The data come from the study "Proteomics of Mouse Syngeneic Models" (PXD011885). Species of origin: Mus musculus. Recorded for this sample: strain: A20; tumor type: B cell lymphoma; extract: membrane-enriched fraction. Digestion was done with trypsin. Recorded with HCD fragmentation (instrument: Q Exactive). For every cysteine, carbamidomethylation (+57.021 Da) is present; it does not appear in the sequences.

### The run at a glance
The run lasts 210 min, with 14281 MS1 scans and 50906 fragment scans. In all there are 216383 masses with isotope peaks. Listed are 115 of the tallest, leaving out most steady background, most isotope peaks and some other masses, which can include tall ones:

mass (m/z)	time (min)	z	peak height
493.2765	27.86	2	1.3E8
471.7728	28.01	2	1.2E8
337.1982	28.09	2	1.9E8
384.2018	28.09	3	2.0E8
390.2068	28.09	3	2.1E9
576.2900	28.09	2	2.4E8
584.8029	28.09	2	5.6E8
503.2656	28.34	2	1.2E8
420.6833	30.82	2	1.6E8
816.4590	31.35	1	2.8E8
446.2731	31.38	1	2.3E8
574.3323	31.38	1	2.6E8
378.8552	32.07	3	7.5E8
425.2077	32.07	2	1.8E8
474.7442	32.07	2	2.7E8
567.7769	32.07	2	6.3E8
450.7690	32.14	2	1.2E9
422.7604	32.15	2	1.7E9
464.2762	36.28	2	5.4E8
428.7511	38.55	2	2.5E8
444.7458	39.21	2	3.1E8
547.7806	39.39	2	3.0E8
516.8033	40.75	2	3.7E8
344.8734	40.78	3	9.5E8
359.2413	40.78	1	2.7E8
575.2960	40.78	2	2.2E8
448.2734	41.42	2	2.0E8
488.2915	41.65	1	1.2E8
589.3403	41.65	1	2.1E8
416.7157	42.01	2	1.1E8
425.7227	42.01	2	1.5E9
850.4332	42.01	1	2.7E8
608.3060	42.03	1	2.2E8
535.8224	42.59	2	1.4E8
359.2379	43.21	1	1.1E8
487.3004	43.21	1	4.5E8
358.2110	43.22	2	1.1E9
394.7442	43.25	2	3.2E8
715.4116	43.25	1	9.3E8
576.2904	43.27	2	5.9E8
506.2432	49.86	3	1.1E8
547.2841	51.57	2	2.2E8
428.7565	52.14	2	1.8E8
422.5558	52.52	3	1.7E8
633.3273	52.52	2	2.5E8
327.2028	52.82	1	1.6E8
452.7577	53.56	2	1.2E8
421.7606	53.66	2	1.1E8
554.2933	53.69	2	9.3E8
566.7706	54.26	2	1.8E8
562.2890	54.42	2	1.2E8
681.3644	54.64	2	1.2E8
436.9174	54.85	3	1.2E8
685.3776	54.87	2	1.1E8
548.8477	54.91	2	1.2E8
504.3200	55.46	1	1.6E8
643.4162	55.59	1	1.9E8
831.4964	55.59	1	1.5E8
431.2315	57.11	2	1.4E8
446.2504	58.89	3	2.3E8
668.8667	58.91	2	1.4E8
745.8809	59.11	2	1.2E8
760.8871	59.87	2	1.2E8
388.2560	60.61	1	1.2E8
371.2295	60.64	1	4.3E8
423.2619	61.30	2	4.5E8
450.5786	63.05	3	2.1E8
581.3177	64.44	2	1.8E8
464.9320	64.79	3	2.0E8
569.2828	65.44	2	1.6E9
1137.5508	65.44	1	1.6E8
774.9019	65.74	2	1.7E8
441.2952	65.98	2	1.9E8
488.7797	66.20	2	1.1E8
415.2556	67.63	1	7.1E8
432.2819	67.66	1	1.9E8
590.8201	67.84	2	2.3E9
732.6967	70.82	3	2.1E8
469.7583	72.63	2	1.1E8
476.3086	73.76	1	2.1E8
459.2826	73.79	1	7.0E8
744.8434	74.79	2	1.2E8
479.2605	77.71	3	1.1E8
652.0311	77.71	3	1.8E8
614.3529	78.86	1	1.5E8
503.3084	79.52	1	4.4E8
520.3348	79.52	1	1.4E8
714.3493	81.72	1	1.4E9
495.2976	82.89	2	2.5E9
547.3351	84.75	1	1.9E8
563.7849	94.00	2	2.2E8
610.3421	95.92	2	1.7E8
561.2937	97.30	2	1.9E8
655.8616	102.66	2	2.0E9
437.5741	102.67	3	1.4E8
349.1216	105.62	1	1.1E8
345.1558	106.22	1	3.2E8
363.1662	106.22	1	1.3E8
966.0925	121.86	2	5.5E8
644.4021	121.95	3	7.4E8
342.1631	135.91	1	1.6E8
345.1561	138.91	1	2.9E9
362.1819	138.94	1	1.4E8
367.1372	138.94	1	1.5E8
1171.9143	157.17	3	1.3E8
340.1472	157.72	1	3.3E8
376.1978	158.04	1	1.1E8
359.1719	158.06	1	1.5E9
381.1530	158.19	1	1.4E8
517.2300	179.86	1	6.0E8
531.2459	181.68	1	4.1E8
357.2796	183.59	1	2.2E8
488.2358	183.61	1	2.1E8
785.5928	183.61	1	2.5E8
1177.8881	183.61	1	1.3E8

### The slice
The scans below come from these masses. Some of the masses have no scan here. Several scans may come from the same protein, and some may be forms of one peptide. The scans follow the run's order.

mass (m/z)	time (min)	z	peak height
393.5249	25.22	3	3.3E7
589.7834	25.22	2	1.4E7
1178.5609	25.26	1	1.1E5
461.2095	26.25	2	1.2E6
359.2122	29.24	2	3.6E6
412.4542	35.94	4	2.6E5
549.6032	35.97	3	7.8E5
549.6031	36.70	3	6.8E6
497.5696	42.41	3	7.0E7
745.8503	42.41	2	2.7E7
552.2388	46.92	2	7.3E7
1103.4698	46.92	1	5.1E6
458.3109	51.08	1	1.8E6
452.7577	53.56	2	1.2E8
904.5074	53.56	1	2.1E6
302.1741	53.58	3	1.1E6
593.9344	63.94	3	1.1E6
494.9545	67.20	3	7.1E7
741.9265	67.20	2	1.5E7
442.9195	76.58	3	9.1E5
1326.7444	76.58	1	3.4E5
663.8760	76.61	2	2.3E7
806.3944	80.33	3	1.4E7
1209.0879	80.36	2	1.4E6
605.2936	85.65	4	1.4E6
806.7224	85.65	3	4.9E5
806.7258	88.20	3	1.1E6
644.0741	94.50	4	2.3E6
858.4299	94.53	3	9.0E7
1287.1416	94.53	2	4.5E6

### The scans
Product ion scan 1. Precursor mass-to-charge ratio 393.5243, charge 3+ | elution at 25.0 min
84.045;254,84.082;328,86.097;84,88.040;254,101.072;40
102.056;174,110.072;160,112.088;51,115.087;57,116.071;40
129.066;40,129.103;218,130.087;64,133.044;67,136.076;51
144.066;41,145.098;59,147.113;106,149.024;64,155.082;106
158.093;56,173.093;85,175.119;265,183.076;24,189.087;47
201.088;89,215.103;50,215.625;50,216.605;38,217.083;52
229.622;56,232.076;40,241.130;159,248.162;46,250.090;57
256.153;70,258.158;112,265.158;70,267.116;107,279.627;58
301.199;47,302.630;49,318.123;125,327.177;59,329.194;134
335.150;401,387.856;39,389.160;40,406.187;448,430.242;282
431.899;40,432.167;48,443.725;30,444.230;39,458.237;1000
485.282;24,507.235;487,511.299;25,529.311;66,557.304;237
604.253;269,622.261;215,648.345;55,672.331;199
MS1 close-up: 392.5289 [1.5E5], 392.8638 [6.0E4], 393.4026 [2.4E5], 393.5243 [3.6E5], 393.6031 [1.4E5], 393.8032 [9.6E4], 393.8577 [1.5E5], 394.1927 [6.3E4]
Candidates, best first:
  TRAEVDTACR (near certain, 99%)
Protein: H-2 class II histocompatibility antigen, A-D beta chain (H2-Ab1, P01921)
Annotation:
84.045;254 "imm E-H2O",84.082;328 "none",86.097;84 "none",88.040;254 "imm D",101.072;40 "none"
102.056;174 "imm E",110.072;160 "none",112.088;51 "imm R-NH3",115.087;57 "none",116.071;40 "none"
129.066;40 "none",129.103;218 "none",130.087;64 "none",133.044;67 "imm C(cam)",136.076;51 "none"
144.066;41 "none",145.098;59 "int(TA-CO)",147.113;106 "none",149.024;64 "none",155.082;106 "int(TA-H2O)"
158.093;56 "y1-NH3",173.093;85 "int(TA)",175.119;265 "y1",183.076;24 "int(AE-H2O)",189.087;47 "int(DT-CO)"
201.088;89 "int(AE)",215.103;50 "int(VD)",215.625;50 "none",216.605;38 "none",217.083;52 "int(DT)"
229.622;56 "b4++",232.076;40 "int(AC)",241.130;159 "b2-NH3",248.162;46 "none",250.090;57 "none"
256.153;70 "none",258.158;112 "b2",265.158;70 "none",267.116;107 "none",279.627;58 "none"
301.199;47 "a3",302.630;49 "y5-H2O++",318.123;125 "y2-NH3",327.177;59 "none",329.194;134 "b3"
335.150;401 "y2",387.856;39 "none",389.160;40 "y3-NH3",406.187;448 "y3",430.242;282 "a4"
431.899;40 "none",432.167;48 "none",443.725;30 "none",444.230;39 "none",458.237;1000 "b4"
485.282;24 "none",507.235;487 "y4",511.299;25 "none",529.311;66 "a5",557.304;237 "b5"
604.253;269 "y5-H2O",622.261;215 "y5",648.345;55 "none",672.331;199 "b6"

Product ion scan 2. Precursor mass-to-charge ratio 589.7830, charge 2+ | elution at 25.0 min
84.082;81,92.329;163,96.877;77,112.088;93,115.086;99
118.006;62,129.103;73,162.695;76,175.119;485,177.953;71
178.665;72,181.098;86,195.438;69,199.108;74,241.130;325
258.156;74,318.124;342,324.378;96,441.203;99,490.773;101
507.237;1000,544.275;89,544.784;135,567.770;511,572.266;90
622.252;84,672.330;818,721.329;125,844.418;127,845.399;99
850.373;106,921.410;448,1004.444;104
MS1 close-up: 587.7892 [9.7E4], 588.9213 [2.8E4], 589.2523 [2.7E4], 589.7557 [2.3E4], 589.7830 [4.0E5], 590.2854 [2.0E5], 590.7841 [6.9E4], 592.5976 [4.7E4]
Same neutral mass as scan 1, in a different charge state and at about the same time. Recurring here: scan 1's b2, b6, y1 and y4.
Candidates, best first:
  TRAEVDTACR (near certain, 99%)
Protein: H-2 class II histocompatibility antigen, A-D beta chain (H2-Ab1, P01921)
Annotation:
84.082;81 "none",92.329;163 "none",96.877;77 "none",112.088;93 "imm R-NH3",115.086;99 "none"
118.006;62 "none",129.103;73 "none",162.695;76 "none",175.119;485 "y1",177.953;71 "none"
178.665;72 "none",181.098;86 "none",195.438;69 "none",199.108;74 "none",241.130;325 "b2-NH3"
258.156;74 "b2",318.124;342 "y2-NH3",324.378;96 "none",441.203;99 "b4-NH3",490.773;101 "none"
507.237;1000 "y4",544.275;89 "none",544.784;135 "none",567.770;511 "none",572.266;90 "none"
622.252;84 "none",672.330;818 "b6",721.329;125 "y6",844.418;127 "b8",845.399;99 "none"
850.373;106 "y7",921.410;448 "y8",1004.444;104 "b9"

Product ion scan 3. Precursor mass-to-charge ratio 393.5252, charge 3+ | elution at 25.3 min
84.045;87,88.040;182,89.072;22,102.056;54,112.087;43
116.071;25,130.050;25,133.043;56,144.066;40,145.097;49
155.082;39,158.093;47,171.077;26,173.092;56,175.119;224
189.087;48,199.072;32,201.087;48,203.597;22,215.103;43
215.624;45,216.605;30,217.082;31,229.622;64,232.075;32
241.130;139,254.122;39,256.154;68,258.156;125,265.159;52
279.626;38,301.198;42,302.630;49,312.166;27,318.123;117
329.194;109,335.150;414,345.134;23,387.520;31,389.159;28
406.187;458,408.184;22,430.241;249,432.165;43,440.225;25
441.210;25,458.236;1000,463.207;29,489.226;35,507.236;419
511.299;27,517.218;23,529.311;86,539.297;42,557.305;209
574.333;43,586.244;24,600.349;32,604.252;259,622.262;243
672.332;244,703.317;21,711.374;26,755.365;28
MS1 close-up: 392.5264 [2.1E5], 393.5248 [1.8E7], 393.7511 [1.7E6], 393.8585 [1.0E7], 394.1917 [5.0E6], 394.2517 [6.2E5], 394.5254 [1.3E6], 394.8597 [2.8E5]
Same neutral mass as scan 2, in a different charge state and at about the same time. Shared peaks include scan 2's b2, b6, y1 and y4.
Candidates, best first:
  TRAEVDTACR (near certain, 99%)
Protein: H-2 class II histocompatibility antigen, A-D beta chain (H2-Ab1, P01921)
Annotation:
84.045;87 "imm E-H2O",88.040;182 "imm D",89.072;22 "none",102.056;54 "imm E",112.087;43 "imm R-NH3"
116.071;25 "none",130.050;25 "none",133.043;56 "imm C(cam)",144.066;40 "none",145.097;49 "int(TA-CO)"
155.082;39 "int(TA-H2O)",158.093;47 "y1-NH3",171.077;26 "none",173.092;56 "int(TA)",175.119;224 "y1"
189.087;48 "int(DT-CO)",199.072;32 "int(DT-H2O)",201.087;48 "int(AE)",203.597;22 "y3++",215.103;43 "int(VD)"
215.624;45 "none",216.605;30 "none",217.082;31 "int(DT)",229.622;64 "b4++",232.075;32 "int(AC)"
241.130;139 "b2-NH3",254.122;39 "y4++",256.154;68 "none",258.156;125 "b2",265.159;52 "none"
279.626;38 "none",301.198;42 "a3",302.630;49 "y5-H2O++",312.166;27 "b3-NH3",318.123;117 "y2-NH3"
329.194;109 "b3",335.150;414 "y2",345.134;23 "none",387.520;31 "p-H2O+++",389.159;28 "y3-NH3"
406.187;458 "y3",408.184;22 "none",430.241;249 "a4",432.165;43 "none",440.225;25 "b4-H2O"
441.210;25 "b4-NH3",458.236;1000 "b4",463.207;29 "none",489.226;35 "y4-H2O",507.236;419 "y4"
511.299;27 "none",517.218;23 "none",529.311;86 "a5",539.297;42 "b5-H2O",557.305;209 "b5"
574.333;43 "none",586.244;24 "none",600.349;32 "none",604.252;259 "y5-H2O",622.262;243 "y5"
672.332;244 "b6",703.317;21 "y6-H2O",711.374;26 "none",755.365;28 "b7-H2O"

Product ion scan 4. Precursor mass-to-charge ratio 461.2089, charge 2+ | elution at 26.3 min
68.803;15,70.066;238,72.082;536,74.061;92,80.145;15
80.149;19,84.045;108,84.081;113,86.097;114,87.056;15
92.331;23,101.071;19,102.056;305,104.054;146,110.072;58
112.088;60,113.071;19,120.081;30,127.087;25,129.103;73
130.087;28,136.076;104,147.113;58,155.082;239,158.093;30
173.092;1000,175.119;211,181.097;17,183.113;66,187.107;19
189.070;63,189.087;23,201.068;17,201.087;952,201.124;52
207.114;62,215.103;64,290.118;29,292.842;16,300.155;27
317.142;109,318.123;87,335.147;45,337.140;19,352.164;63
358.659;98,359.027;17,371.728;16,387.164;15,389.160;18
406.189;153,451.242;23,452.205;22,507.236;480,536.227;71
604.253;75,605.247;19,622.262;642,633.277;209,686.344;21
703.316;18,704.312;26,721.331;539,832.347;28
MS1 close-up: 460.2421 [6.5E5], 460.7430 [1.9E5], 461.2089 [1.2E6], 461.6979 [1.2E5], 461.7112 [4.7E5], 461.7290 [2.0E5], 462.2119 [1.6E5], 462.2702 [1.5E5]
Compared with scan 1, this peptide measures about 257.15 Da lighter. The peaks in common include that scan's y1, y2, y3, y4 and y5. Moved by the same mass: that scan's b4 to 201.087 (b2 here), b5 to 300.155 (b3 here).
Candidates, best first:
  AEVDTACR (near certain, 99%)
Protein: H-2 class II histocompatibility antigen, A-D beta chain (H2-Ab1, P01921)
Annotation:
68.803;15 "none",70.066;238 "none",72.082;536 "imm V",74.061;92 "imm T",80.145;15 "none"
80.149;19 "none",84.045;108 "imm E-H2O",84.081;113 "none",86.097;114 "none",87.056;15 "none"
92.331;23 "none",101.071;19 "none",102.056;305 "imm E",104.054;146 "none",110.072;58 "none"
112.088;60 "imm R-NH3",113.071;19 "none",120.081;30 "none",127.087;25 "none",129.103;73 "none"
130.087;28 "none",136.076;104 "none",147.113;58 "none",155.082;239 "none",158.093;30 "y1-NH3"
173.092;1000 "a2",175.119;211 "y1",181.097;17 "none",183.113;66 "none",187.107;19 "int(VD-CO)"
189.070;63 "none",189.087;23 "none",201.068;17 "none",201.087;952 "b2",201.124;52 "none"
207.114;62 "none",215.103;64 "int(VD)",290.118;29 "none",292.842;16 "none",300.155;27 "b3"
317.142;109 "y2-H2O",318.123;87 "y2-NH3",335.147;45 "y2",337.140;19 "none",352.164;63 "y6-H2O++"
358.659;98 "none",359.027;17 "none",371.728;16 "none",387.164;15 "none",389.160;18 "y3-NH3"
406.189;153 "y3",451.242;23 "none",452.205;22 "p-H2O++",507.236;480 "y4",536.227;71 "none"
604.253;75 "y5-H2O",605.247;19 "none",622.262;642 "y5",633.277;209 "none",686.344;21 "none"
703.316;18 "y6-H2O",704.312;26 "none",721.331;539 "y6",832.347;28 "none"

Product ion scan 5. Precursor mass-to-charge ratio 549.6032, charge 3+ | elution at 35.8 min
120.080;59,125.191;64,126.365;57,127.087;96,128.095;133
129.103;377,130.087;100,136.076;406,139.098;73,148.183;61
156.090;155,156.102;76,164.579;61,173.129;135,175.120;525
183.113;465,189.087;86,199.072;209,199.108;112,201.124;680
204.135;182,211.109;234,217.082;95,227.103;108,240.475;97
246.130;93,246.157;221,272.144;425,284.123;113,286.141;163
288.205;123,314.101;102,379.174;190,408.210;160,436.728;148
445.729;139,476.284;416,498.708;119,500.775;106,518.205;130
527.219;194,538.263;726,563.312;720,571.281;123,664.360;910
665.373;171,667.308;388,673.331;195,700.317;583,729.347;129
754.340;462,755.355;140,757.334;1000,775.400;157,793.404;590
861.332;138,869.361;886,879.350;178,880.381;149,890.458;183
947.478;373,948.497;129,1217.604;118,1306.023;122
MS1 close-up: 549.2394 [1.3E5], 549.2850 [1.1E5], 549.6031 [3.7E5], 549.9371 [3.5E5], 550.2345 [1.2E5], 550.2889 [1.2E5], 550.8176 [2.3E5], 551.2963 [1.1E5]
Candidates, best first:
  RHNYEGPETSTSLR (near certain, 99%)
Protein: H-2 class II histocompatibility antigen, A-D beta chain (H2-Ab1, P01921)
Annotation:
120.080;59 "none",125.191;64 "none",126.365;57 "none",127.087;96 "none",128.095;133 "none"
129.103;377 "none",130.087;100 "none",136.076;406 "imm Y",139.098;73 "none",148.183;61 "none"
156.090;155 "none",156.102;76 "none",164.579;61 "none",173.129;135 "int(SL-CO)",175.120;525 "y1"
183.113;465 "int(SL-H2O)",189.087;86 "int(TS)",199.072;209 "none",199.108;112 "int(PE-CO)",201.124;680 "int(SL)"
204.135;182 "none",211.109;234 "none",217.082;95 "none",227.103;108 "int(PE)",240.475;97 "none"
246.130;93 "none",246.157;221 "none",272.144;425 "none",284.123;113 "int(EGP)",286.141;163 "b4++"
288.205;123 "y2",314.101;102 "none",379.174;190 "b6++",408.210;160 "b3",436.728;148 "y8-H2O++"
445.729;139 "y8++",476.284;416 "y4",498.708;119 "none",500.775;106 "none",518.205;130 "none"
527.219;194 "none",538.263;726 "none",563.312;720 "y5",571.281;123 "b4",664.360;910 "y6"
665.373;171 "none",667.308;388 "none",673.331;195 "none",700.317;583 "b5",729.347;129 "a6"
754.340;462 "none",755.355;140 "none",757.334;1000 "b6",775.400;157 "y7-H2O",793.404;590 "y7"
861.332;138 "none",869.361;886 "none",879.350;178 "none",880.381;149 "none",890.458;183 "y8"
947.478;373 "y9",948.497;129 "none",1217.604;118 "none",1306.023;122 "none"

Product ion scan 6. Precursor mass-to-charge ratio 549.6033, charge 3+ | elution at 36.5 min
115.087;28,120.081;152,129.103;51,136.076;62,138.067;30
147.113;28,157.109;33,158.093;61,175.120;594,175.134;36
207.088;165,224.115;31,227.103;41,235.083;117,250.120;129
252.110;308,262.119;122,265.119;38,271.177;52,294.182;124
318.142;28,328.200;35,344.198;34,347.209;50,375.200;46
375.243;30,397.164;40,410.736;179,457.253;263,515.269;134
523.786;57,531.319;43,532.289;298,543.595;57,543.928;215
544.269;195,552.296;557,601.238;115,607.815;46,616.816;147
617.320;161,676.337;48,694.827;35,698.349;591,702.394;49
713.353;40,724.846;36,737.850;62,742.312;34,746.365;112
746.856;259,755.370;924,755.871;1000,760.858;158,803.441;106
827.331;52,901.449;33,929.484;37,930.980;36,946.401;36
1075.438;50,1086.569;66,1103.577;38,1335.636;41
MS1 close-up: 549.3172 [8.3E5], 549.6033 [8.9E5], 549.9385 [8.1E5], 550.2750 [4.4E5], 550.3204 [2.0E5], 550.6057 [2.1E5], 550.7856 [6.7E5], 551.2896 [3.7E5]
Candidates, best first:
  HNYEGPETSTSLRR (near certain, 99%)
Protein: H-2 class II histocompatibility antigen, A-D beta chain (H2-Ab1, P01921)
Annotation:
115.087;28 "none",120.081;152 "none",129.103;51 "none",136.076;62 "imm Y",138.067;30 "none"
147.113;28 "none",157.109;33 "y1-H2O",158.093;61 "y1-NH3",175.120;594 "y1",175.134;36 "none"
207.088;165 "none",224.115;31 "a2",227.103;41 "int(PE)",235.083;117 "b2-NH3",250.120;129 "none"
252.110;308 "b2",262.119;122 "none",265.119;38 "none",271.177;52 "none",294.182;124 "none"
318.142;28 "none",328.200;35 "none",344.198;34 "none",347.209;50 "none",375.200;46 "none"
375.243;30 "none",397.164;40 "b3-H2O",410.736;179 "y7++",457.253;263 "none",515.269;134 "y9-NH3++"
523.786;57 "y9++",531.319;43 "none",532.289;298 "none",543.595;57 "p-H2O+++",543.928;215 "p-NH3+++"
544.269;195 "none",552.296;557 "y10++",601.238;115 "b5",607.815;46 "y11-H2O++",616.816;147 "y11++"
617.320;161 "y11++ iso1",676.337;48 "none",694.827;35 "none",698.349;591 "y12++",702.394;49 "y6-NH3"
713.353;40 "none",724.846;36 "none",737.850;62 "none",742.312;34 "none",746.365;112 "y13-H2O++"
746.856;259 "y13-NH3++",755.370;924 "y13++",755.871;1000 "y13++ iso1",760.858;158 "none",803.441;106 "y7-NH3"
827.331;52 "b7",901.449;33 "none",929.484;37 "none",930.980;36 "none",946.401;36 "none"
1075.438;50 "none",1086.569;66 "none",1103.577;38 "y10",1335.636;41 "none"

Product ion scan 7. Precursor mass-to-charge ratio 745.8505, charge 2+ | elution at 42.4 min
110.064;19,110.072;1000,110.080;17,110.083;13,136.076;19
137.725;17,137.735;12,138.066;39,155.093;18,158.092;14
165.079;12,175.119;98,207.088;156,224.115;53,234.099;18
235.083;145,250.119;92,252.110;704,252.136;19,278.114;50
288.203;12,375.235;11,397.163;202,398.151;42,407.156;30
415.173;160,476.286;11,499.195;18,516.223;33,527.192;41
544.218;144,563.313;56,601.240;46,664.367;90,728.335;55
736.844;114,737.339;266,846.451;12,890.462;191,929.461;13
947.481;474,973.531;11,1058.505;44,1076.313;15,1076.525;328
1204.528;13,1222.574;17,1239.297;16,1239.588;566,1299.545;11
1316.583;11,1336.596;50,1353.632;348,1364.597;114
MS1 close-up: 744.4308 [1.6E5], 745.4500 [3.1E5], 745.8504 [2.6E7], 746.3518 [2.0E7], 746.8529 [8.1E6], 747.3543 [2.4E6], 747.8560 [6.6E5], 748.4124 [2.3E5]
Against scan 5, this peptide measures about 156.10 Da lighter. The peaks in common include that scan's y1, y2, y4, y5, y6, y8 and y9. Moved by the same mass: that scan's b3 to 252.110 (b2 here), b4 to 415.173 (b3 here), b5 to 544.218 (b4 here), b6 to 601.240 (b5 here).
Candidates, best first:
  HNYEGPETSTSLR (near certain, 99%)
Protein: H-2 class II histocompatibility antigen, A-D beta chain (H2-Ab1, P01921)
Annotation:
110.064;19 "none",110.072;1000 "imm H",110.080;17 "none",110.083;13 "none",136.076;19 "imm Y"
137.725;17 "none",137.735;12 "none",138.066;39 "none",155.093;18 "none",158.092;14 "y1-NH3"
165.079;12 "none",175.119;98 "y1",207.088;156 "none",224.115;53 "a2",234.099;18 "b2-H2O"
235.083;145 "b2-NH3",250.119;92 "int(NY-CO)",252.110;704 "b2",252.136;19 "none",278.114;50 "int(NY)"
288.203;12 "y2",375.235;11 "y3",397.163;202 "b3-H2O",398.151;42 "b3-NH3",407.156;30 "int(NYE)"
415.173;160 "b3",476.286;11 "y4",499.195;18 "none",516.223;33 "a4",527.192;41 "b4-NH3"
544.218;144 "b4",563.313;56 "y5",601.240;46 "b5",664.367;90 "y6",728.335;55 "none"
736.844;114 "p-H2O++",737.339;266 "p-NH3++",846.451;12 "none",890.462;191 "y8",929.461;13 "y9-H2O"
947.481;474 "y9",973.531;11 "none",1058.505;44 "y10-H2O",1076.313;15 "none",1076.525;328 "y10"
1204.528;13 "none",1222.574;17 "y11-NH3",1239.297;16 "none",1239.588;566 "y11",1299.545;11 "b12-NH3"
1316.583;11 "b12",1336.596;50 "y12-NH3",1353.632;348 "y12",1364.597;114 "none"

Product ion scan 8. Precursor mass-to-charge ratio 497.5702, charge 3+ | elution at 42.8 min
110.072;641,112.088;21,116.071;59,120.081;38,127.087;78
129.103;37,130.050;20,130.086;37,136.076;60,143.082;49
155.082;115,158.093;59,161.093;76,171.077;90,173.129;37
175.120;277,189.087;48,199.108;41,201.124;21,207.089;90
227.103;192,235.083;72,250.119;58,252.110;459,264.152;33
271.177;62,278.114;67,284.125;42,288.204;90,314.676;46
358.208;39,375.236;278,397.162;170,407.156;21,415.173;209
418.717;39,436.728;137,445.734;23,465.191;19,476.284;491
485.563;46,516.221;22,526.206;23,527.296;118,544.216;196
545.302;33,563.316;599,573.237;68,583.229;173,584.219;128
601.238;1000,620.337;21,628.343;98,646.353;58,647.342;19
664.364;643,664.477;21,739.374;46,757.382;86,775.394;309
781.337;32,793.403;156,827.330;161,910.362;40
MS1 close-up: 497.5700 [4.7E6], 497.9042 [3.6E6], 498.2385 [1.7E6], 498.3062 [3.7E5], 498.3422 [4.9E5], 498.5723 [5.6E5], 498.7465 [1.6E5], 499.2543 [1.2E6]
Same neutral mass as scan 7, at another charge and at about the same time. The peaks in common include that scan's b4, b5, y1, y2, y3, y4, y5 and y6.
Candidates, best first:
  HNYEGPETSTSLR (near certain, 99%)
Protein: H-2 class II histocompatibility antigen, A-D beta chain (H2-Ab1, P01921)
Annotation:
110.072;641 "imm H",112.088;21 "imm R-NH3",116.071;59 "none",120.081;38 "none",127.087;78 "int(GP-CO)"
129.103;37 "none",130.050;20 "none",130.086;37 "none",136.076;60 "imm Y",143.082;49 "none"
155.082;115 "int(GP)",158.093;59 "y1-NH3",161.093;76 "int(TS-CO)",171.077;90 "int(TS-H2O)",173.129;37 "int(SL-CO)"
175.120;277 "y1",189.087;48 "int(TS)",199.108;41 "int(PE-CO)",201.124;21 "int(SL)",207.089;90 "none"
227.103;192 "int(PE)",235.083;72 "b2-NH3",250.119;58 "int(NY-CO)",252.110;459 "b2",264.152;33 "none"
271.177;62 "y2-NH3",278.114;67 "int(NY)",284.125;42 "int(EGP)",288.204;90 "y2",314.676;46 "none"
358.208;39 "y3-NH3",375.236;278 "y3",397.162;170 "b3-H2O",407.156;21 "int(NYE)",415.173;209 "b3"
418.717;39 "none",436.728;137 "y8-H2O++",445.734;23 "y8++",465.191;19 "none",476.284;491 "y4"
485.563;46 "none",516.221;22 "a4",526.206;23 "b4-H2O",527.296;118 "none",544.216;196 "b4"
545.302;33 "y5-H2O",563.316;599 "y5",573.237;68 "none",583.229;173 "b5-H2O",584.219;128 "none"
601.238;1000 "b5",620.337;21 "none",628.343;98 "none",646.353;58 "y6-H2O",647.342;19 "y6-NH3"
664.364;643 "y6",664.477;21 "none",739.374;46 "none",757.382;86 "none",775.394;309 "y7-H2O"
781.337;32 "none",793.403;156 "y7",827.330;161 "b7",910.362;40 "none"

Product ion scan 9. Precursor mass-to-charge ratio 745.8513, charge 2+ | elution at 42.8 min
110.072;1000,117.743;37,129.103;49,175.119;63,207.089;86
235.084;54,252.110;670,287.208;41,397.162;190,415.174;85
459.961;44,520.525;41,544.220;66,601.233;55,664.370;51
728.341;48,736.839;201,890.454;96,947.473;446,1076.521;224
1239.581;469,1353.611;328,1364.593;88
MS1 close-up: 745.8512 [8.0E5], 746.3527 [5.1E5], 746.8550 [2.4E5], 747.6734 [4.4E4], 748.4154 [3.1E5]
Same neutral mass as scan 8, in a different charge state and at about the same time. Shared peaks include scan 8's b2, b3, b4, b5, y1 and y6.
Candidates, best first:
  HNYEGPETSTSLR (near certain, 99%)
Protein: H-2 class II histocompatibility antigen, A-D beta chain (H2-Ab1, P01921)
Annotation:
110.072;1000 "imm H",117.743;37 "none",129.103;49 "none",175.119;63 "y1",207.089;86 "none"
235.084;54 "b2-NH3",252.110;670 "b2",287.208;41 "none",397.162;190 "b3-H2O",415.174;85 "b3"
459.961;44 "none",520.525;41 "none",544.220;66 "b4",601.233;55 "b5",664.370;51 "y6"
728.341;48 "none",736.839;201 "p-H2O++",890.454;96 "y8",947.473;446 "y9",1076.521;224 "y10"
1239.581;469 "y11",1353.611;328 "y12",1364.593;88 "none"

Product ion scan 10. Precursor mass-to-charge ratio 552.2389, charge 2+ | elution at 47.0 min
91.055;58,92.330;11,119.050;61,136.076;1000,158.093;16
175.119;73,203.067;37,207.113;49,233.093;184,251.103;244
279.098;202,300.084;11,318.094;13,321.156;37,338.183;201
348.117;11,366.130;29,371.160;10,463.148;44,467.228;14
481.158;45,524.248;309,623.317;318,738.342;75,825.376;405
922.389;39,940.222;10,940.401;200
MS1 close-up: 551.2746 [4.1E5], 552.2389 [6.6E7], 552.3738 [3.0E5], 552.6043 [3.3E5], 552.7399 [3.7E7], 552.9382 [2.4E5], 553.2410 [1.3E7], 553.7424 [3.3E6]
Candidates, best first:
  YDSDVGEYR (near certain, 99%)
Protein: H-2 class II histocompatibility antigen, A-D beta chain (H2-Ab1, P01921)
Annotation:
91.055;58 "none",92.330;11 "none",119.050;61 "none",136.076;1000 "imm Y",158.093;16 "y1-NH3"
175.119;73 "y1",203.067;37 "int(DS)",207.113;49 "none",233.093;184 "none",251.103;244 "a2"
279.098;202 "b2",300.084;11 "int(DSD-H2O)",318.094;13 "int(DSD)",321.156;37 "y2-NH3",338.183;201 "y2"
348.117;11 "b3-H2O",366.130;29 "b3",371.160;10 "none",463.148;44 "b4-H2O",467.228;14 "y3"
481.158;45 "b4",524.248;309 "y4",623.317;318 "y5",738.342;75 "y6",825.376;405 "y7"
922.389;39 "y8-H2O",940.222;10 "none",940.401;200 "y8"

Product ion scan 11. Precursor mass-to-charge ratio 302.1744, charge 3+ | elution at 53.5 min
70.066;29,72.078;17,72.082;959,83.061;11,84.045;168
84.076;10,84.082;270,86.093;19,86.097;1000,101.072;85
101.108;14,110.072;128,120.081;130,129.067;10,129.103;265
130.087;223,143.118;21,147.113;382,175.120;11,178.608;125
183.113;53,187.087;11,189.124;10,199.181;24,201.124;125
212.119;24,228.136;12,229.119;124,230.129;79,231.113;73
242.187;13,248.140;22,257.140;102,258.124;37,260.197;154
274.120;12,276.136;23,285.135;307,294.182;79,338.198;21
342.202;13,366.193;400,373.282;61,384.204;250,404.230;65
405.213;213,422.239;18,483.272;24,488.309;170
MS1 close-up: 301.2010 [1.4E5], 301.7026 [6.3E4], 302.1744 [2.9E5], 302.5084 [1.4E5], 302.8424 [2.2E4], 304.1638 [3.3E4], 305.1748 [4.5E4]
Candidates, best first:
  HFVVQFK (near certain, 98%)
Protein: H-2 class II histocompatibility antigen, A-D beta chain (H2-Ab1, P01921)
Annotation:
70.066;29 "none",72.078;17 "none",72.082;959 "imm V",83.061;11 "none",84.045;168 "imm Q-NH3"
84.076;10 "none",84.082;270 "imm K-NH3",86.093;19 "none",86.097;1000 "none",101.072;85 "imm Q"
101.108;14 "imm K",110.072;128 "imm H",120.081;130 "imm F",129.067;10 "none",129.103;265 "y1-H2O"
130.087;223 "y1-NH3",143.118;21 "none",147.113;382 "y1",175.120;11 "none",178.608;125 "none"
183.113;53 "none",187.087;11 "none",189.124;10 "none",199.181;24 "none",201.124;125 "none"
212.119;24 "none",228.136;12 "int(VQ)",229.119;124 "none",230.129;79 "none",231.113;73 "none"
242.187;13 "none",248.140;22 "int(QF-CO)",257.140;102 "a2",258.124;37 "none",260.197;154 "none"
274.120;12 "none",276.136;23 "int(QF)",285.135;307 "b2",294.182;79 "y2",338.198;21 "none"
342.202;13 "none",366.193;400 "b3-H2O",373.282;61 "none",384.204;250 "b3",404.230;65 "y3-H2O"
405.213;213 "y3-NH3",422.239;18 "y3",483.272;24 "b4",488.309;170 "none"

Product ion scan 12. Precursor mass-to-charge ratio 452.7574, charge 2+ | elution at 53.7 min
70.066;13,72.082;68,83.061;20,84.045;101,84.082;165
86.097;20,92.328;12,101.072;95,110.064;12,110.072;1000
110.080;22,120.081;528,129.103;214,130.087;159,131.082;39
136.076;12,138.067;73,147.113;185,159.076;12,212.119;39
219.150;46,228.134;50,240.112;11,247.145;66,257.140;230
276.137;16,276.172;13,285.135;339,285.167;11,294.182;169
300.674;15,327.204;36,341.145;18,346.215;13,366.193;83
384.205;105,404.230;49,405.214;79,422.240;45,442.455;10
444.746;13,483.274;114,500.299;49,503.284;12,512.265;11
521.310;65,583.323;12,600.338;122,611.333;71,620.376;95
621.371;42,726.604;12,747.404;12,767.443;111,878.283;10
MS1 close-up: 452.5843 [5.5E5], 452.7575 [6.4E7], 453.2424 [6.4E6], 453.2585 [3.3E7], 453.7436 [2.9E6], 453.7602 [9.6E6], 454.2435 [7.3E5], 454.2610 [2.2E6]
The same neutral mass as scan 11, at another charge and at about the same time. Recurring here: that scan's b2, b3, b4, y1, y2 and y3.
Candidates, best first:
  HFVVQFK (near certain, 99%)
Protein: H-2 class II histocompatibility antigen, A-D beta chain (H2-Ab1, P01921)
Annotation:
70.066;13 "none",72.082;68 "imm V",83.061;20 "none",84.045;101 "imm Q-NH3",84.082;165 "imm K-NH3"
86.097;20 "none",92.328;12 "none",101.072;95 "imm Q",110.064;12 "none",110.072;1000 "imm H"
110.080;22 "none",120.081;528 "imm F",129.103;214 "y1-H2O",130.087;159 "y1-NH3",131.082;39 "none"
136.076;12 "none",138.067;73 "none",147.113;185 "y1",159.076;12 "none",212.119;39 "none"
219.150;46 "int(FV-CO)",228.134;50 "int(VQ)",240.112;11 "none",247.145;66 "int(FV)",257.140;230 "a2"
276.137;16 "int(QF)",276.172;13 "y2-H2O",285.135;339 "b2",285.167;11 "none",294.182;169 "y2"
300.674;15 "none",327.204;36 "int(VVQ)",341.145;18 "none",346.215;13 "int(FVV)",366.193;83 "b3-H2O"
384.205;105 "b3",404.230;49 "y3-H2O",405.214;79 "y3-NH3",422.240;45 "y3",442.455;10 "none"
444.746;13 "none",483.274;114 "b4",500.299;49 "none",503.284;12 "none",512.265;11 "none"
521.310;65 "y4",583.323;12 "none",600.338;122 "none",611.333;71 "b5",620.376;95 "y5"
621.371;42 "none",726.604;12 "none",747.404;12 "none",767.443;111 "y6",878.283;10 "none"

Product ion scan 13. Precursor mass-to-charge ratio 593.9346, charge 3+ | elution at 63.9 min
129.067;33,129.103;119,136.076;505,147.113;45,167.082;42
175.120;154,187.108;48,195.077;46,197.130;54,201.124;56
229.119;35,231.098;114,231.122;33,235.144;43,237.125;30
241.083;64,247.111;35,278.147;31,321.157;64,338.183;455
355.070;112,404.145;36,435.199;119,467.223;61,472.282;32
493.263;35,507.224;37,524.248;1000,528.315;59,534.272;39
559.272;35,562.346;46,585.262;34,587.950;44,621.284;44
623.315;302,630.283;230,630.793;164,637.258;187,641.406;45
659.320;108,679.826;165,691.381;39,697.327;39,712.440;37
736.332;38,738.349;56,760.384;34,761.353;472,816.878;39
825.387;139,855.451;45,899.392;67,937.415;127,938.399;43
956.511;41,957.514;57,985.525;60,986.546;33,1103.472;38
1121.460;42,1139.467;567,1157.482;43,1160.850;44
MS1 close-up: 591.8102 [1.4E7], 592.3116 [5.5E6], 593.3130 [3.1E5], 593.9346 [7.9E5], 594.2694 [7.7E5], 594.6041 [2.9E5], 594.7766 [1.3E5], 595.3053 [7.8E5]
Compared with scan 10, this peptide measures about 676.32 Da heavier. The peaks in common include scan 10's y1, y2, y3, y4, y5, y6 and y7. Moved by the same mass: that scan's b4 to 1157.482 (b9 here).
Candidates, best first:
  EEYVRYDSDVGEYR (near certain, 99%)
Protein: H-2 class II histocompatibility antigen, A-D beta chain (H2-Ab1, P01921)
Annotation:
129.067;33 "none",129.103;119 "none",136.076;505 "imm Y",147.113;45 "none",167.082;42 "none"
175.120;154 "y1",187.108;48 "none",195.077;46 "none",197.130;54 "none",201.124;56 "none"
229.119;35 "none",231.098;114 "a2",231.122;33 "none",235.144;43 "none",237.125;30 "none"
241.083;64 "b2-H2O",247.111;35 "none",278.147;31 "none",321.157;64 "y2-NH3",338.183;455 "y2"
355.070;112 "none",404.145;36 "b3-H2O",435.199;119 "int(RYD)",467.223;61 "y3",472.282;32 "none"
493.263;35 "none",507.224;37 "y4-NH3",524.248;1000 "y4",528.315;59 "none",534.272;39 "int(VRYD)"
559.272;35 "none",562.346;46 "none",585.262;34 "none",587.950;44 "none",621.284;44 "y10-H2O++"
623.315;302 "y5",630.283;230 "y10++",630.793;164 "none",637.258;187 "none",641.406;45 "none"
659.320;108 "b5-H2O",679.826;165 "y11++",691.381;39 "none",697.327;39 "none",712.440;37 "none"
736.332;38 "none",738.349;56 "y6",760.384;34 "none",761.353;472 "y12++",816.878;39 "y13-H2O++"
825.387;139 "y7",855.451;45 "none",899.392;67 "none",937.415;127 "b7-H2O",938.399;43 "b7-NH3"
956.511;41 "none",957.514;57 "none",985.525;60 "none",986.546;33 "none",1103.472;38 "y9"
1121.460;42 "none",1139.467;567 "b9-H2O",1157.482;43 "b9",1160.850;44 "none"

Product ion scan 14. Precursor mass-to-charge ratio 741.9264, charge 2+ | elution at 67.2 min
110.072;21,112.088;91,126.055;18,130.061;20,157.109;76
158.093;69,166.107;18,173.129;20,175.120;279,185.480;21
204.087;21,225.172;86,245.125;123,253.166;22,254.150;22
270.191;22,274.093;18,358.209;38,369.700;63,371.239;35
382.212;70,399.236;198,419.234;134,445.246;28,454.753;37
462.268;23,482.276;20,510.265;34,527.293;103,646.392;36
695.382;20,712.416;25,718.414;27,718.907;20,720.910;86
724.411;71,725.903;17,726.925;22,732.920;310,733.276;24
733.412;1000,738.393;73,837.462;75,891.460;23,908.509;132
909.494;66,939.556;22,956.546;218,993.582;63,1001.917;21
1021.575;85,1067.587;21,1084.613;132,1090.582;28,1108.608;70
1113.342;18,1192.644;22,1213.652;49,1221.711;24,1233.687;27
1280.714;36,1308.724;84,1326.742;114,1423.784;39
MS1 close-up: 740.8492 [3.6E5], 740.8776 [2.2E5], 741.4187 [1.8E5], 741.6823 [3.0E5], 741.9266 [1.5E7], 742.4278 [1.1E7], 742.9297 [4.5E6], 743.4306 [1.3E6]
Candidates, best first:
  RLEQPNVAISLSR (near certain, 99%)
Protein: H-2 class II histocompatibility antigen, A-D beta chain (H2-Ab1, P01921)
Annotation:
110.072;21 "none",112.088;91 "imm R-NH3",126.055;18 "none",130.061;20 "none",157.109;76 "y1-H2O"
158.093;69 "y1-NH3",166.107;18 "none",173.129;20 "none",175.120;279 "y1",185.480;21 "none"
204.087;21 "none",225.172;86 "none",245.125;123 "y2-NH3",253.166;22 "b2-NH3",254.150;22 "none"
270.191;22 "b2",274.093;18 "none",358.209;38 "y3-NH3",369.700;63 "b6++",371.239;35 "a3"
382.212;70 "b3-NH3",399.236;198 "b3",419.234;134 "b7++",445.246;28 "y4-NH3",454.753;37 "b8++"
462.268;23 "y4",482.276;20 "none",510.265;34 "b4-NH3",527.293;103 "b4",646.392;36 "y6"
695.382;20 "none",712.416;25 "none",718.414;27 "none",718.907;20 "none",720.910;86 "none"
724.411;71 "none",725.903;17 "none",726.925;22 "none",732.920;310 "p-H2O++",733.276;24 "none"
733.412;1000 "p-NH3++",738.393;73 "b6",837.462;75 "b7",891.460;23 "b8-NH3",908.509;132 "b8"
909.494;66 "none",939.556;22 "none",956.546;218 "y9",993.582;63 "a9",1001.917;21 "none"
1021.575;85 "b9",1067.587;21 "y10-NH3",1084.613;132 "y10",1090.582;28 "none",1108.608;70 "b10"
1113.342;18 "none",1192.644;22 "none",1213.652;49 "y11",1221.711;24 "b11",1233.687;27 "none"
1280.714;36 "none",1308.724;84 "b12",1326.742;114 "y12",1423.784;39 "none"

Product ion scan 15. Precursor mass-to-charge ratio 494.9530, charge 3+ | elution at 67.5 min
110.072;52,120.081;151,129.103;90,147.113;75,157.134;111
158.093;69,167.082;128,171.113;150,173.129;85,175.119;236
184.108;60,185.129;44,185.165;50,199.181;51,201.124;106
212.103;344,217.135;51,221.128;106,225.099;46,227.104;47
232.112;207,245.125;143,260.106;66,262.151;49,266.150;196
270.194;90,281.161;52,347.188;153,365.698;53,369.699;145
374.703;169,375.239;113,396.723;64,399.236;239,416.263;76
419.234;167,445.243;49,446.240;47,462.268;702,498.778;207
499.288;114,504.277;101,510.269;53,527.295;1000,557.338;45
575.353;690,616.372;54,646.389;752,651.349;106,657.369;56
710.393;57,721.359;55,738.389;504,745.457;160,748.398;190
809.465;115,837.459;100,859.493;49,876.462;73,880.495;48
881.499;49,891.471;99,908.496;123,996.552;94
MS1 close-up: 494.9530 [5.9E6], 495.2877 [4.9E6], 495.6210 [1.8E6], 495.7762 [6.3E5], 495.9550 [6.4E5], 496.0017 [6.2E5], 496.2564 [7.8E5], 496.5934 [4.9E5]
Same neutral mass as scan 14, at another charge and at about the same time. Recurring here: scan 14's b6, b6++, b7, b7++, b8, y1, y4 and y6.
Candidates, best first:
  RLEQPNVAISLSR (near certain, 99%)
Protein: H-2 class II histocompatibility antigen, A-D beta chain (H2-Ab1, P01921)
Annotation:
110.072;52 "none",120.081;151 "none",129.103;90 "none",147.113;75 "none",157.134;111 "int(AI-CO)"
158.093;69 "y1-NH3",167.082;128 "none",171.113;150 "int(VA)",173.129;85 "int(IS-CO)",175.119;236 "y1"
184.108;60 "int(PN-CO)",185.129;44 "int(AI)",185.165;50 "none",199.181;51 "none",201.124;106 "int(IS)"
212.103;344 "int(PN)",217.135;51 "none",221.128;106 "none",225.099;46 "none",227.104;47 "none"
232.112;207 "none",245.125;143 "y2-NH3",260.106;66 "none",262.151;49 "y2",266.150;196 "none"
270.194;90 "b2",281.161;52 "none",347.188;153 "none",365.698;53 "none",369.699;145 "b6++"
374.703;169 "none",375.239;113 "y3",396.723;64 "none",399.236;239 "b3",416.263;76 "none"
419.234;167 "b7++",445.243;49 "y4-NH3",446.240;47 "b8-NH3++",462.268;702 "y4",498.778;207 "none"
499.288;114 "none",504.277;101 "none",510.269;53 "b4-NH3",527.295;1000 "b4",557.338;45 "y5-H2O"
575.353;690 "y5",616.372;54 "none",646.389;752 "y6",651.349;106 "none",657.369;56 "none"
710.393;57 "a6",721.359;55 "b6-NH3",738.389;504 "b6",745.457;160 "y7",748.398;190 "none"
809.465;115 "a7",837.459;100 "b7",859.493;49 "y8",876.462;73 "none",880.495;48 "none"
881.499;49 "none",891.471;99 "b8-NH3",908.496;123 "b8",996.552;94 "none"

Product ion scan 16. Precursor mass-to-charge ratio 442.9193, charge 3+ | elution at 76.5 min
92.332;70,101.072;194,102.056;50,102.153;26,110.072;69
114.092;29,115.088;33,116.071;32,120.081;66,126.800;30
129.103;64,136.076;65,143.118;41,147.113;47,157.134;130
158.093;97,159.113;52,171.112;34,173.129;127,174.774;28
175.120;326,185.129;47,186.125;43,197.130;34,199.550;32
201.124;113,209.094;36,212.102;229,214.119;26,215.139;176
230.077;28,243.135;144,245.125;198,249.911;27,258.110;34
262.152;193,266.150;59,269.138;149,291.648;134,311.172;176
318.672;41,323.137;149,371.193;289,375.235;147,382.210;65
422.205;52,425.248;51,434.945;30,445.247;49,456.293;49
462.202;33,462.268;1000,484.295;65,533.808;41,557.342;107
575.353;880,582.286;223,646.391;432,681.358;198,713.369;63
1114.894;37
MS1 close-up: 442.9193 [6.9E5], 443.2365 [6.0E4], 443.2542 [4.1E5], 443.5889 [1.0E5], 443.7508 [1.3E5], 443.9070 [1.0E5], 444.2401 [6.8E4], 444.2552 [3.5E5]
Compared with scan 15, the neutral mass is about 156.10 Da lighter. The peaks in common include scan 15's y1, y2, y3, y4, y5 and y6. Shifted by that mass: that scan's b3 to 243.135 (b2 here), b4 to 371.193 (b3 here), b6 to 582.286 (b5 here), b7 to 681.358 (b6 here).
Candidates, best first:
  LEQPNVAISLSR (near certain, 99%)
Protein: H-2 class II histocompatibility antigen, A-D beta chain (H2-Ab1, P01921)
Annotation:
92.332;70 "none",101.072;194 "imm Q",102.056;50 "imm E",102.153;26 "none",110.072;69 "none"
114.092;29 "none",115.088;33 "none",116.071;32 "none",120.081;66 "none",126.800;30 "none"
129.103;64 "none",136.076;65 "none",143.118;41 "int(VA-CO)",147.113;47 "none",157.134;130 "int(AI-CO)"
158.093;97 "y1-NH3",159.113;52 "none",171.112;34 "int(VA)",173.129;127 "int(IS-CO)",174.774;28 "none"
175.120;326 "y1",185.129;47 "int(AI)",186.125;43 "int(NV-CO)",197.130;34 "none",199.550;32 "none"
201.124;113 "int(IS)",209.094;36 "none",212.102;229 "int(PN)",214.119;26 "int(NV)",215.139;176 "a2"
230.077;28 "none",243.135;144 "b2",245.125;198 "y2-NH3",249.911;27 "none",258.110;34 "int(EQ)"
262.152;193 "y2",266.150;59 "none",269.138;149 "none",291.648;134 "none",311.172;176 "int(PNV)"
318.672;41 "none",323.137;149 "none",371.193;289 "b3",375.235;147 "y3",382.210;65 "int(PNVA)"
422.205;52 "none",425.248;51 "none",434.945;30 "none",445.247;49 "none",456.293;49 "none"
462.202;33 "none",462.268;1000 "y4",484.295;65 "none",533.808;41 "y10-H2O++",557.342;107 "y5-H2O"
575.353;880 "y5",582.286;223 "b5",646.391;432 "y6",681.358;198 "b6",713.369;63 "none"
1114.894;37 "none"

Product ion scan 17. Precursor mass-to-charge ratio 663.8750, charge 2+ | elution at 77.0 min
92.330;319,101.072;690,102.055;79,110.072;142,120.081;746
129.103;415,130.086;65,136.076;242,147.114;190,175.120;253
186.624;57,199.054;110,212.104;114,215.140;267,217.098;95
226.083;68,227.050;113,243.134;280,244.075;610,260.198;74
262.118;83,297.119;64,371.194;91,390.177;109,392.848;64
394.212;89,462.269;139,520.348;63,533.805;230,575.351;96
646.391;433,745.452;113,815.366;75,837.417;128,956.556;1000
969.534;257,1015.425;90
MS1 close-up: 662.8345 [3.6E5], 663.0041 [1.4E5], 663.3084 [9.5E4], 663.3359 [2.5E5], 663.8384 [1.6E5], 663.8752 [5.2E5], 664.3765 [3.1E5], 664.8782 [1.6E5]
Same neutral mass as scan 16, at another charge and at about the same time. Shared peaks include that scan's b2, b3, y1, y4, y5 and y6.
Candidates, best first:
  LEQPNVAISLSR (near certain, 99%)
Protein: H-2 class II histocompatibility antigen, A-D beta chain (H2-Ab1, P01921)
Annotation:
92.330;319 "none",101.072;690 "imm Q",102.055;79 "imm E",110.072;142 "none",120.081;746 "none"
129.103;415 "none",130.086;65 "none",136.076;242 "none",147.114;190 "none",175.120;253 "y1"
186.624;57 "none",199.054;110 "none",212.104;114 "none",215.140;267 "a2",217.098;95 "none"
226.083;68 "none",227.050;113 "none",243.134;280 "b2",244.075;610 "none",260.198;74 "none"
262.118;83 "none",297.119;64 "none",371.194;91 "b3",390.177;109 "none",392.848;64 "none"
394.212;89 "none",462.269;139 "y4",520.348;63 "none",533.805;230 "y10-H2O++",575.351;96 "y5"
646.391;433 "y6",745.452;113 "y7",815.366;75 "none",837.417;128 "none",956.556;1000 "y9"
969.534;257 "none",1015.425;90 "none"

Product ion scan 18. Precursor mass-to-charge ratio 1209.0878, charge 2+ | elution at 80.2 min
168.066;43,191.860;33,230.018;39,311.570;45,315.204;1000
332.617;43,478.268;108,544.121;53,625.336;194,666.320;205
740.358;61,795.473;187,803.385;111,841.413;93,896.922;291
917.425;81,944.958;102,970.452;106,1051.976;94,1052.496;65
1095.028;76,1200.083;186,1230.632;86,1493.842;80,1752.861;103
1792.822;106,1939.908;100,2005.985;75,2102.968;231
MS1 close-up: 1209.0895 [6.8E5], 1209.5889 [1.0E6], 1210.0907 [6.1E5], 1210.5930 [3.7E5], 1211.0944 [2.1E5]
Candidates, best first:
  TEALNHHNTLVCSVTDFYPAK (near certain, 99%)
Protein: H-2 class II histocompatibility antigen, A-D beta chain (H2-Ab1, P01921) (or a close relative)
Annotation:
168.066;43 "none",191.860;33 "none",230.018;39 "none",311.570;45 "none",315.204;1000 "y3"
332.617;43 "none",478.268;108 "y4",544.121;53 "none",625.336;194 "y5",666.320;205 "b6"
740.358;61 "y6",795.473;187 "none",803.385;111 "b7",841.413;93 "y7",896.922;291 "b16++"
917.425;81 "b8",944.958;102 "y16++",970.452;106 "b17++",1051.976;94 "b18++",1052.496;65 "none"
1095.028;76 "none",1200.083;186 "p-H2O++",1230.632;86 "b11",1493.842;80 "none",1752.861;103 "none"
1792.822;106 "b16",1939.908;100 "b17",2005.985;75 "none",2102.968;231 "b18"

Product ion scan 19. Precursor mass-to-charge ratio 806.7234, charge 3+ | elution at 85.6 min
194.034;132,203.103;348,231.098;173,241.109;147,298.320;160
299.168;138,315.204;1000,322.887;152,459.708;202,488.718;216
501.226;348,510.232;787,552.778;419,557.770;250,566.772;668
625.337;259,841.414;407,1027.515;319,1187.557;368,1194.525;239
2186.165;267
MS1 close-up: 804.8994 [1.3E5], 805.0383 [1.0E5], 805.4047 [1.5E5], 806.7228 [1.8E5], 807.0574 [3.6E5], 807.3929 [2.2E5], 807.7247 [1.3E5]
Relative to scan 18, this peptide measures about 0.99 Da heavier. The peaks in common include that scan's y3, y5 and y7.
Candidates, best first:
  TEALN(deam)HHNTLVCSVTDFYPAK (toss-up, 60%)
  TEALNHHN(deam)TLVCSVTDFYPAK (long shot, 25%)
Protein: H-2 class II histocompatibility antigen, A-D beta chain (H2-Ab1, P01921) (or a close relative)
Annotation under the best match:
194.034;132 "none",203.103;348 "a2",231.098;173 "b2",241.109;147 "none",298.320;160 "none"
299.168;138 "none",315.204;1000 "y3",322.887;152 "none",459.708;202 "b8++",488.718;216 "none"
501.226;348 "b9-H2O++",510.232;787 "b9++",552.778;419 "none",557.770;250 "b10-H2O++",566.772;668 "b10++"
625.337;259 "y5",841.414;407 "y7",1027.515;319 "y9",1187.557;368 "y10",1194.525;239 "none"
2186.165;267 "none"

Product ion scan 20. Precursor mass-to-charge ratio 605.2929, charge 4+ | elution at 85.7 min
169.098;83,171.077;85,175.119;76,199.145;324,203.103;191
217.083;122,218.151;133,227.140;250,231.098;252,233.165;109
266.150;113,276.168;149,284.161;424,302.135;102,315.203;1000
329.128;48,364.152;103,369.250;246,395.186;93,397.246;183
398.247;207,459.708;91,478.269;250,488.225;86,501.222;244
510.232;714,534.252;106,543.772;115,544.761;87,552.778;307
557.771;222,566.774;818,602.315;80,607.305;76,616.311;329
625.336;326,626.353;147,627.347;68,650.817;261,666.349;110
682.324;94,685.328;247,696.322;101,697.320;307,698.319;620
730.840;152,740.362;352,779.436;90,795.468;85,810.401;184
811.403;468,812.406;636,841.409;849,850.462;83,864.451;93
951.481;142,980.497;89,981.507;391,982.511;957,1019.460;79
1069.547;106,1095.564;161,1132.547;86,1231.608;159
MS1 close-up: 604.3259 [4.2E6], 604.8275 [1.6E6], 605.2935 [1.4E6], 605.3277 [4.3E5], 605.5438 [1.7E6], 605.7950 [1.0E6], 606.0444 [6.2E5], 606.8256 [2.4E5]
Against scan 18, this peptide measures about 0.98 Da heavier. Shared peaks include scan 18's y3, y4, y5, y6 and y7. Shifted by that mass: scan 18's b11 to 1231.608.
Candidates, best first:
  TEALN(deam)HHNTLVCSVTDFYPAK (toss-up, 55%)
  TEALNHHN(deam)TLVCSVTDFYPAK (toss-up, 40%)
Protein: H-2 class II histocompatibility antigen, A-D beta chain (H2-Ab1, P01921) (or a close relative)
Annotation under the best match:
169.098;83 "int(PA)",171.077;85 "none",175.119;76 "none",199.145;324 "none",203.103;191 "a2"
217.083;122 "int(TD)",218.151;133 "y2",227.140;250 "none",231.098;252 "b2",233.165;109 "none"
266.150;113 "none",276.168;149 "none",284.161;424 "none",302.135;102 "b3",315.203;1000 "y3"
329.128;48 "none",364.152;103 "int(TDF)",369.250;246 "none",395.186;93 "none",397.246;183 "none"
398.247;207 "none",459.708;91 "b8++",478.269;250 "y4",488.225;86 "none",501.222;244 "b9-H2O++"
510.232;714 "b9++",534.252;106 "none",543.772;115 "none",544.761;87 "none",552.778;307 "none"
557.771;222 "b10-H2O++",566.774;818 "b10++",602.315;80 "none",607.305;76 "b11-H2O++",616.311;329 "b11++"
625.336;326 "y5",626.353;147 "none",627.347;68 "none",650.817;261 "none",666.349;110 "none"
682.324;94 "none",685.328;247 "none",696.322;101 "b12++",697.320;307 "none",698.319;620 "none"
730.840;152 "b13-H2O++",740.362;352 "y6",779.436;90 "none",795.468;85 "none",810.401;184 "none"
811.403;468 "none",812.406;636 "none",841.409;849 "y7",850.462;83 "none",864.451;93 "none"
951.481;142 "none",980.497;89 "none",981.507;391 "none",982.511;957 "none",1019.460;79 "b9"
1069.547;106 "none",1095.564;161 "none",1132.547;86 "b10",1231.608;159 "b11"

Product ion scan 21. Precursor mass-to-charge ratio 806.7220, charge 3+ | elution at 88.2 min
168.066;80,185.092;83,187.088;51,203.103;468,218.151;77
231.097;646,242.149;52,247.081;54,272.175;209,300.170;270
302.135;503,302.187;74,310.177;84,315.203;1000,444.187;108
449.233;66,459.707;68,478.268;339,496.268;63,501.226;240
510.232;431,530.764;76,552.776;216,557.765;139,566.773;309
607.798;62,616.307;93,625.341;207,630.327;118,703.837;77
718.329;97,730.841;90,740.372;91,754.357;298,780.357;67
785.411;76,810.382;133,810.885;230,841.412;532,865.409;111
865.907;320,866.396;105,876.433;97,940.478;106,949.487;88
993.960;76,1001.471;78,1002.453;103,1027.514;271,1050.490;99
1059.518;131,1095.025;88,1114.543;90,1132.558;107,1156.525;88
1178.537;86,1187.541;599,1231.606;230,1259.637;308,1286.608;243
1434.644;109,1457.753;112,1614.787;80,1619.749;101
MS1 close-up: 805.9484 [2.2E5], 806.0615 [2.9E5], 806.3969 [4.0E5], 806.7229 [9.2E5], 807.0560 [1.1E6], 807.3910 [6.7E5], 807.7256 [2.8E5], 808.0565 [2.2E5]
Against scan 18, the neutral mass is about 0.98 Da heavier. Recurring here: scan 18's y3, y4, y5, y6 and y7. Moved by the same mass: scan 18's b11 to 1231.606.
Candidates, best first:
  TEALN(deam)HHNTLVCSVTDFYPAK (very likely, 95%)
Protein: H-2 class II histocompatibility antigen, A-D beta chain (H2-Ab1, P01921) (or a close relative)
Annotation:
168.066;80 "none",185.092;83 "none",187.088;51 "none",203.103;468 "a2",218.151;77 "y2"
231.097;646 "b2",242.149;52 "none",247.081;54 "none",272.175;209 "none",300.170;270 "none"
302.135;503 "b3",302.187;74 "none",310.177;84 "none",315.203;1000 "y3",444.187;108 "none"
449.233;66 "none",459.707;68 "b8++",478.268;339 "y4",496.268;63 "none",501.226;240 "b9-H2O++"
510.232;431 "b9++",530.764;76 "none",552.776;216 "none",557.765;139 "b10-H2O++",566.773;309 "b10++"
607.798;62 "b11-NH3++",616.307;93 "b11++",625.341;207 "y5",630.327;118 "none",703.837;77 "none"
718.329;97 "none",730.841;90 "b13-H2O++",740.372;91 "y6",754.357;298 "none",780.357;67 "b14-H2O++"
785.411;76 "none",810.382;133 "none",810.885;230 "none",841.412;532 "y7",865.409;111 "none"
865.907;320 "none",866.396;105 "none",876.433;97 "y15++",940.478;106 "y8",949.487;88 "none"
993.960;76 "y17-NH3++",1001.471;78 "none",1002.453;103 "none",1027.514;271 "y9",1050.490;99 "y18-NH3++"
1059.518;131 "none",1095.025;88 "none",1114.543;90 "b10-H2O",1132.558;107 "none",1156.525;88 "none"
1178.537;86 "none",1187.541;599 "y10",1231.606;230 "b11",1259.637;308 "none",1286.608;243 "y11"
1434.644;109 "none",1457.753;112 "none",1614.787;80 "y14",1619.749;101 "none"

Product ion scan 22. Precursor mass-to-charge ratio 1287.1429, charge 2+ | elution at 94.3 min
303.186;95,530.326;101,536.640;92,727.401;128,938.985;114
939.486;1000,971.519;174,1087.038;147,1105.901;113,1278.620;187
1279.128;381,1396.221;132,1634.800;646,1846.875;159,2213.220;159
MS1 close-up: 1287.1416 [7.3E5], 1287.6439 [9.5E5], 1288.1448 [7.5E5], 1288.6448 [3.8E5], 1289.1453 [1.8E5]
Candidates, best first:
  AVTELGRPDAEYWNSQPEILER (toss-up, 60%)
Protein: H-2 class II histocompatibility antigen, A-D beta chain (H2-Ab1, P01921), if the peptide is right
Annotation:
303.186;95 "none",530.326;101 "y4",536.640;92 "none",727.401;128 "b7",938.985;114 "none"
939.486;1000 "b9",971.519;174 "y8",1087.038;147 "y18++",1105.901;113 "none",1278.620;187 "p-NH3++"
1279.128;381 "p-NH3++ iso1",1396.221;132 "none",1634.800;646 "y13",1846.875;159 "y15",2213.220;159 "none"

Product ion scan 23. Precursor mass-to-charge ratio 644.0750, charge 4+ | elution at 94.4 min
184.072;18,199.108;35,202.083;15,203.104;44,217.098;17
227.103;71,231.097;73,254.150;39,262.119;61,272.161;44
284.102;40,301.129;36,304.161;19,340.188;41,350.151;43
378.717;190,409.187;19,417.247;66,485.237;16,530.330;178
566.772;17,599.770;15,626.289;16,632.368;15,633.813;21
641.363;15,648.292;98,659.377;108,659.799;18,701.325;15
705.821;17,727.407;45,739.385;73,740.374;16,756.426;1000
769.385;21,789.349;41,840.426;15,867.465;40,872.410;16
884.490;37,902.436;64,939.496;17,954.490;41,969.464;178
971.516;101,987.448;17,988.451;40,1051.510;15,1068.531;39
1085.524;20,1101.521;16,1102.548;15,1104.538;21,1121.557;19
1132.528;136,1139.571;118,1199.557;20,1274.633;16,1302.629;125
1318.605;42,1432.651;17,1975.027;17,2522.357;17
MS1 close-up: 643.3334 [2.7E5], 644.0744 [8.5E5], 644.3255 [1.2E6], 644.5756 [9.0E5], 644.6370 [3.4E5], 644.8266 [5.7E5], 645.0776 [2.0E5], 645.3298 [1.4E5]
Candidates, best first:
  AVTELGRPDAEYWNSQPEILER (near certain, 99%)
Protein: H-2 class II histocompatibility antigen, A-D beta chain (H2-Ab1, P01921)
Annotation:
184.072;18 "int(NS-H2O)",199.108;35 "int(PE-CO)",202.083;15 "int(NS)",203.104;44 "int(TE-CO)",217.098;17 "none"
227.103;71 "int(PE)",231.097;73 "int(TE)",254.150;39 "b3-H2O",262.119;61 "none",272.161;44 "b3"
284.102;40 "none",301.129;36 "int(WN)",304.161;19 "y2",340.188;41 "int(PEI)",350.151;43 "int(YW)"
378.717;190 "y6++",409.187;19 "none",417.247;66 "y3",485.237;16 "none",530.330;178 "y4"
566.772;17 "none",599.770;15 "none",626.289;16 "none",632.368;15 "none",633.813;21 "none"
641.363;15 "y5-H2O",648.292;98 "none",659.377;108 "y5",659.799;18 "none",701.325;15 "none"
705.821;17 "none",727.407;45 "b7",739.385;73 "none",740.374;16 "none",756.426;1000 "y6"
769.385;21 "none",789.349;41 "none",840.426;15 "none",867.465;40 "y7-NH3",872.410;16 "none"
884.490;37 "y7",902.436;64 "none",939.496;17 "b9",954.490;41 "y8-NH3",969.464;178 "none"
971.516;101 "y8",987.448;17 "none",988.451;40 "none",1051.510;15 "none",1068.531;39 "y9-NH3"
1085.524;20 "none",1101.521;16 "none",1102.548;15 "none",1104.538;21 "none",1121.557;19 "b11-H2O"
1132.528;136 "none",1139.571;118 "b11",1199.557;20 "none",1274.633;16 "a12",1302.629;125 "b12"
1318.605;42 "none",1432.651;17 "none",1975.027;17 "none",2522.357;17 "none"

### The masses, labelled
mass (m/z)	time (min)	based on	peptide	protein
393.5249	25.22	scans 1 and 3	TRAEVDTACR	H2-Ab1
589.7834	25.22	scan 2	TRAEVDTACR	H2-Ab1
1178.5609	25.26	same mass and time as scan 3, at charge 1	TRAEVDTACR	H2-Ab1
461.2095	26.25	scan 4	AEVDTACR	H2-Ab1
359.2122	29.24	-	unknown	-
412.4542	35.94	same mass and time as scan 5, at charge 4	RHNYEGPETSTSLR	H2-Ab1
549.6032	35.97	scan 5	RHNYEGPETSTSLR	H2-Ab1
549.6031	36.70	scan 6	HNYEGPETSTSLRR	H2-Ab1
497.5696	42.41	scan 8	HNYEGPETSTSLR	H2-Ab1
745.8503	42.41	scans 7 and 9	HNYEGPETSTSLR	H2-Ab1
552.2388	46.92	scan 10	YDSDVGEYR	H2-Ab1
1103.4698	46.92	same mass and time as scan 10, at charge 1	YDSDVGEYR	H2-Ab1
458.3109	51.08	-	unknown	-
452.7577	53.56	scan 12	HFVVQFK	H2-Ab1
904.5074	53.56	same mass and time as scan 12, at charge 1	HFVVQFK	H2-Ab1
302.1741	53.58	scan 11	HFVVQFK	H2-Ab1
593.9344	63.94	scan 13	EEYVRYDSDVGEYR	H2-Ab1
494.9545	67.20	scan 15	RLEQPNVAISLSR	H2-Ab1
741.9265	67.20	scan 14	RLEQPNVAISLSR	H2-Ab1
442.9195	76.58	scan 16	LEQPNVAISLSR	H2-Ab1
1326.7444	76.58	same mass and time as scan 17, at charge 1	LEQPNVAISLSR	H2-Ab1
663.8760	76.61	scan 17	LEQPNVAISLSR	H2-Ab1
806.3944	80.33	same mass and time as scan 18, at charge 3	TEALNHHNTLVCSVTDFYPAK	H2-Ab1 (or a close relative)
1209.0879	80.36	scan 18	TEALNHHNTLVCSVTDFYPAK	H2-Ab1 (or a close relative)
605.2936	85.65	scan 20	TEALN(deam)HHNTLVCSVTDFYPAK (site uncertain)	H2-Ab1 (or a close relative)
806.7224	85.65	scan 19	TEALN(deam)HHNTLVCSVTDFYPAK (site uncertain)	H2-Ab1 (or a close relative)
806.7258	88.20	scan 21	TEALN(deam)HHNTLVCSVTDFYPAK	H2-Ab1 (or a close relative)
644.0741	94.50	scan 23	AVTELGRPDAEYWNSQPEILER	H2-Ab1
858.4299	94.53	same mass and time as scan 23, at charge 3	AVTELGRPDAEYWNSQPEILER	H2-Ab1
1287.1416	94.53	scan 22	AVTELGRPDAEYWNSQPEILER (uncertain)	H2-Ab1, if the peptide is right

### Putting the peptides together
- Scans 1, 2, 3, 4, 5, 6, 7, 8, 9, 10, 11, 12, 13, 14, 15, 16, 17, 18, 19, 20, 21 and 23: 12 peptides of H-2 class II histocompatibility antigen, A-D beta chain (H2-Ab1, P01921). These scans cover residues 33-39 and 62-154 of its 265 residues. 1 of the peptides could also come from a close relative. Scan 22 may belong here too.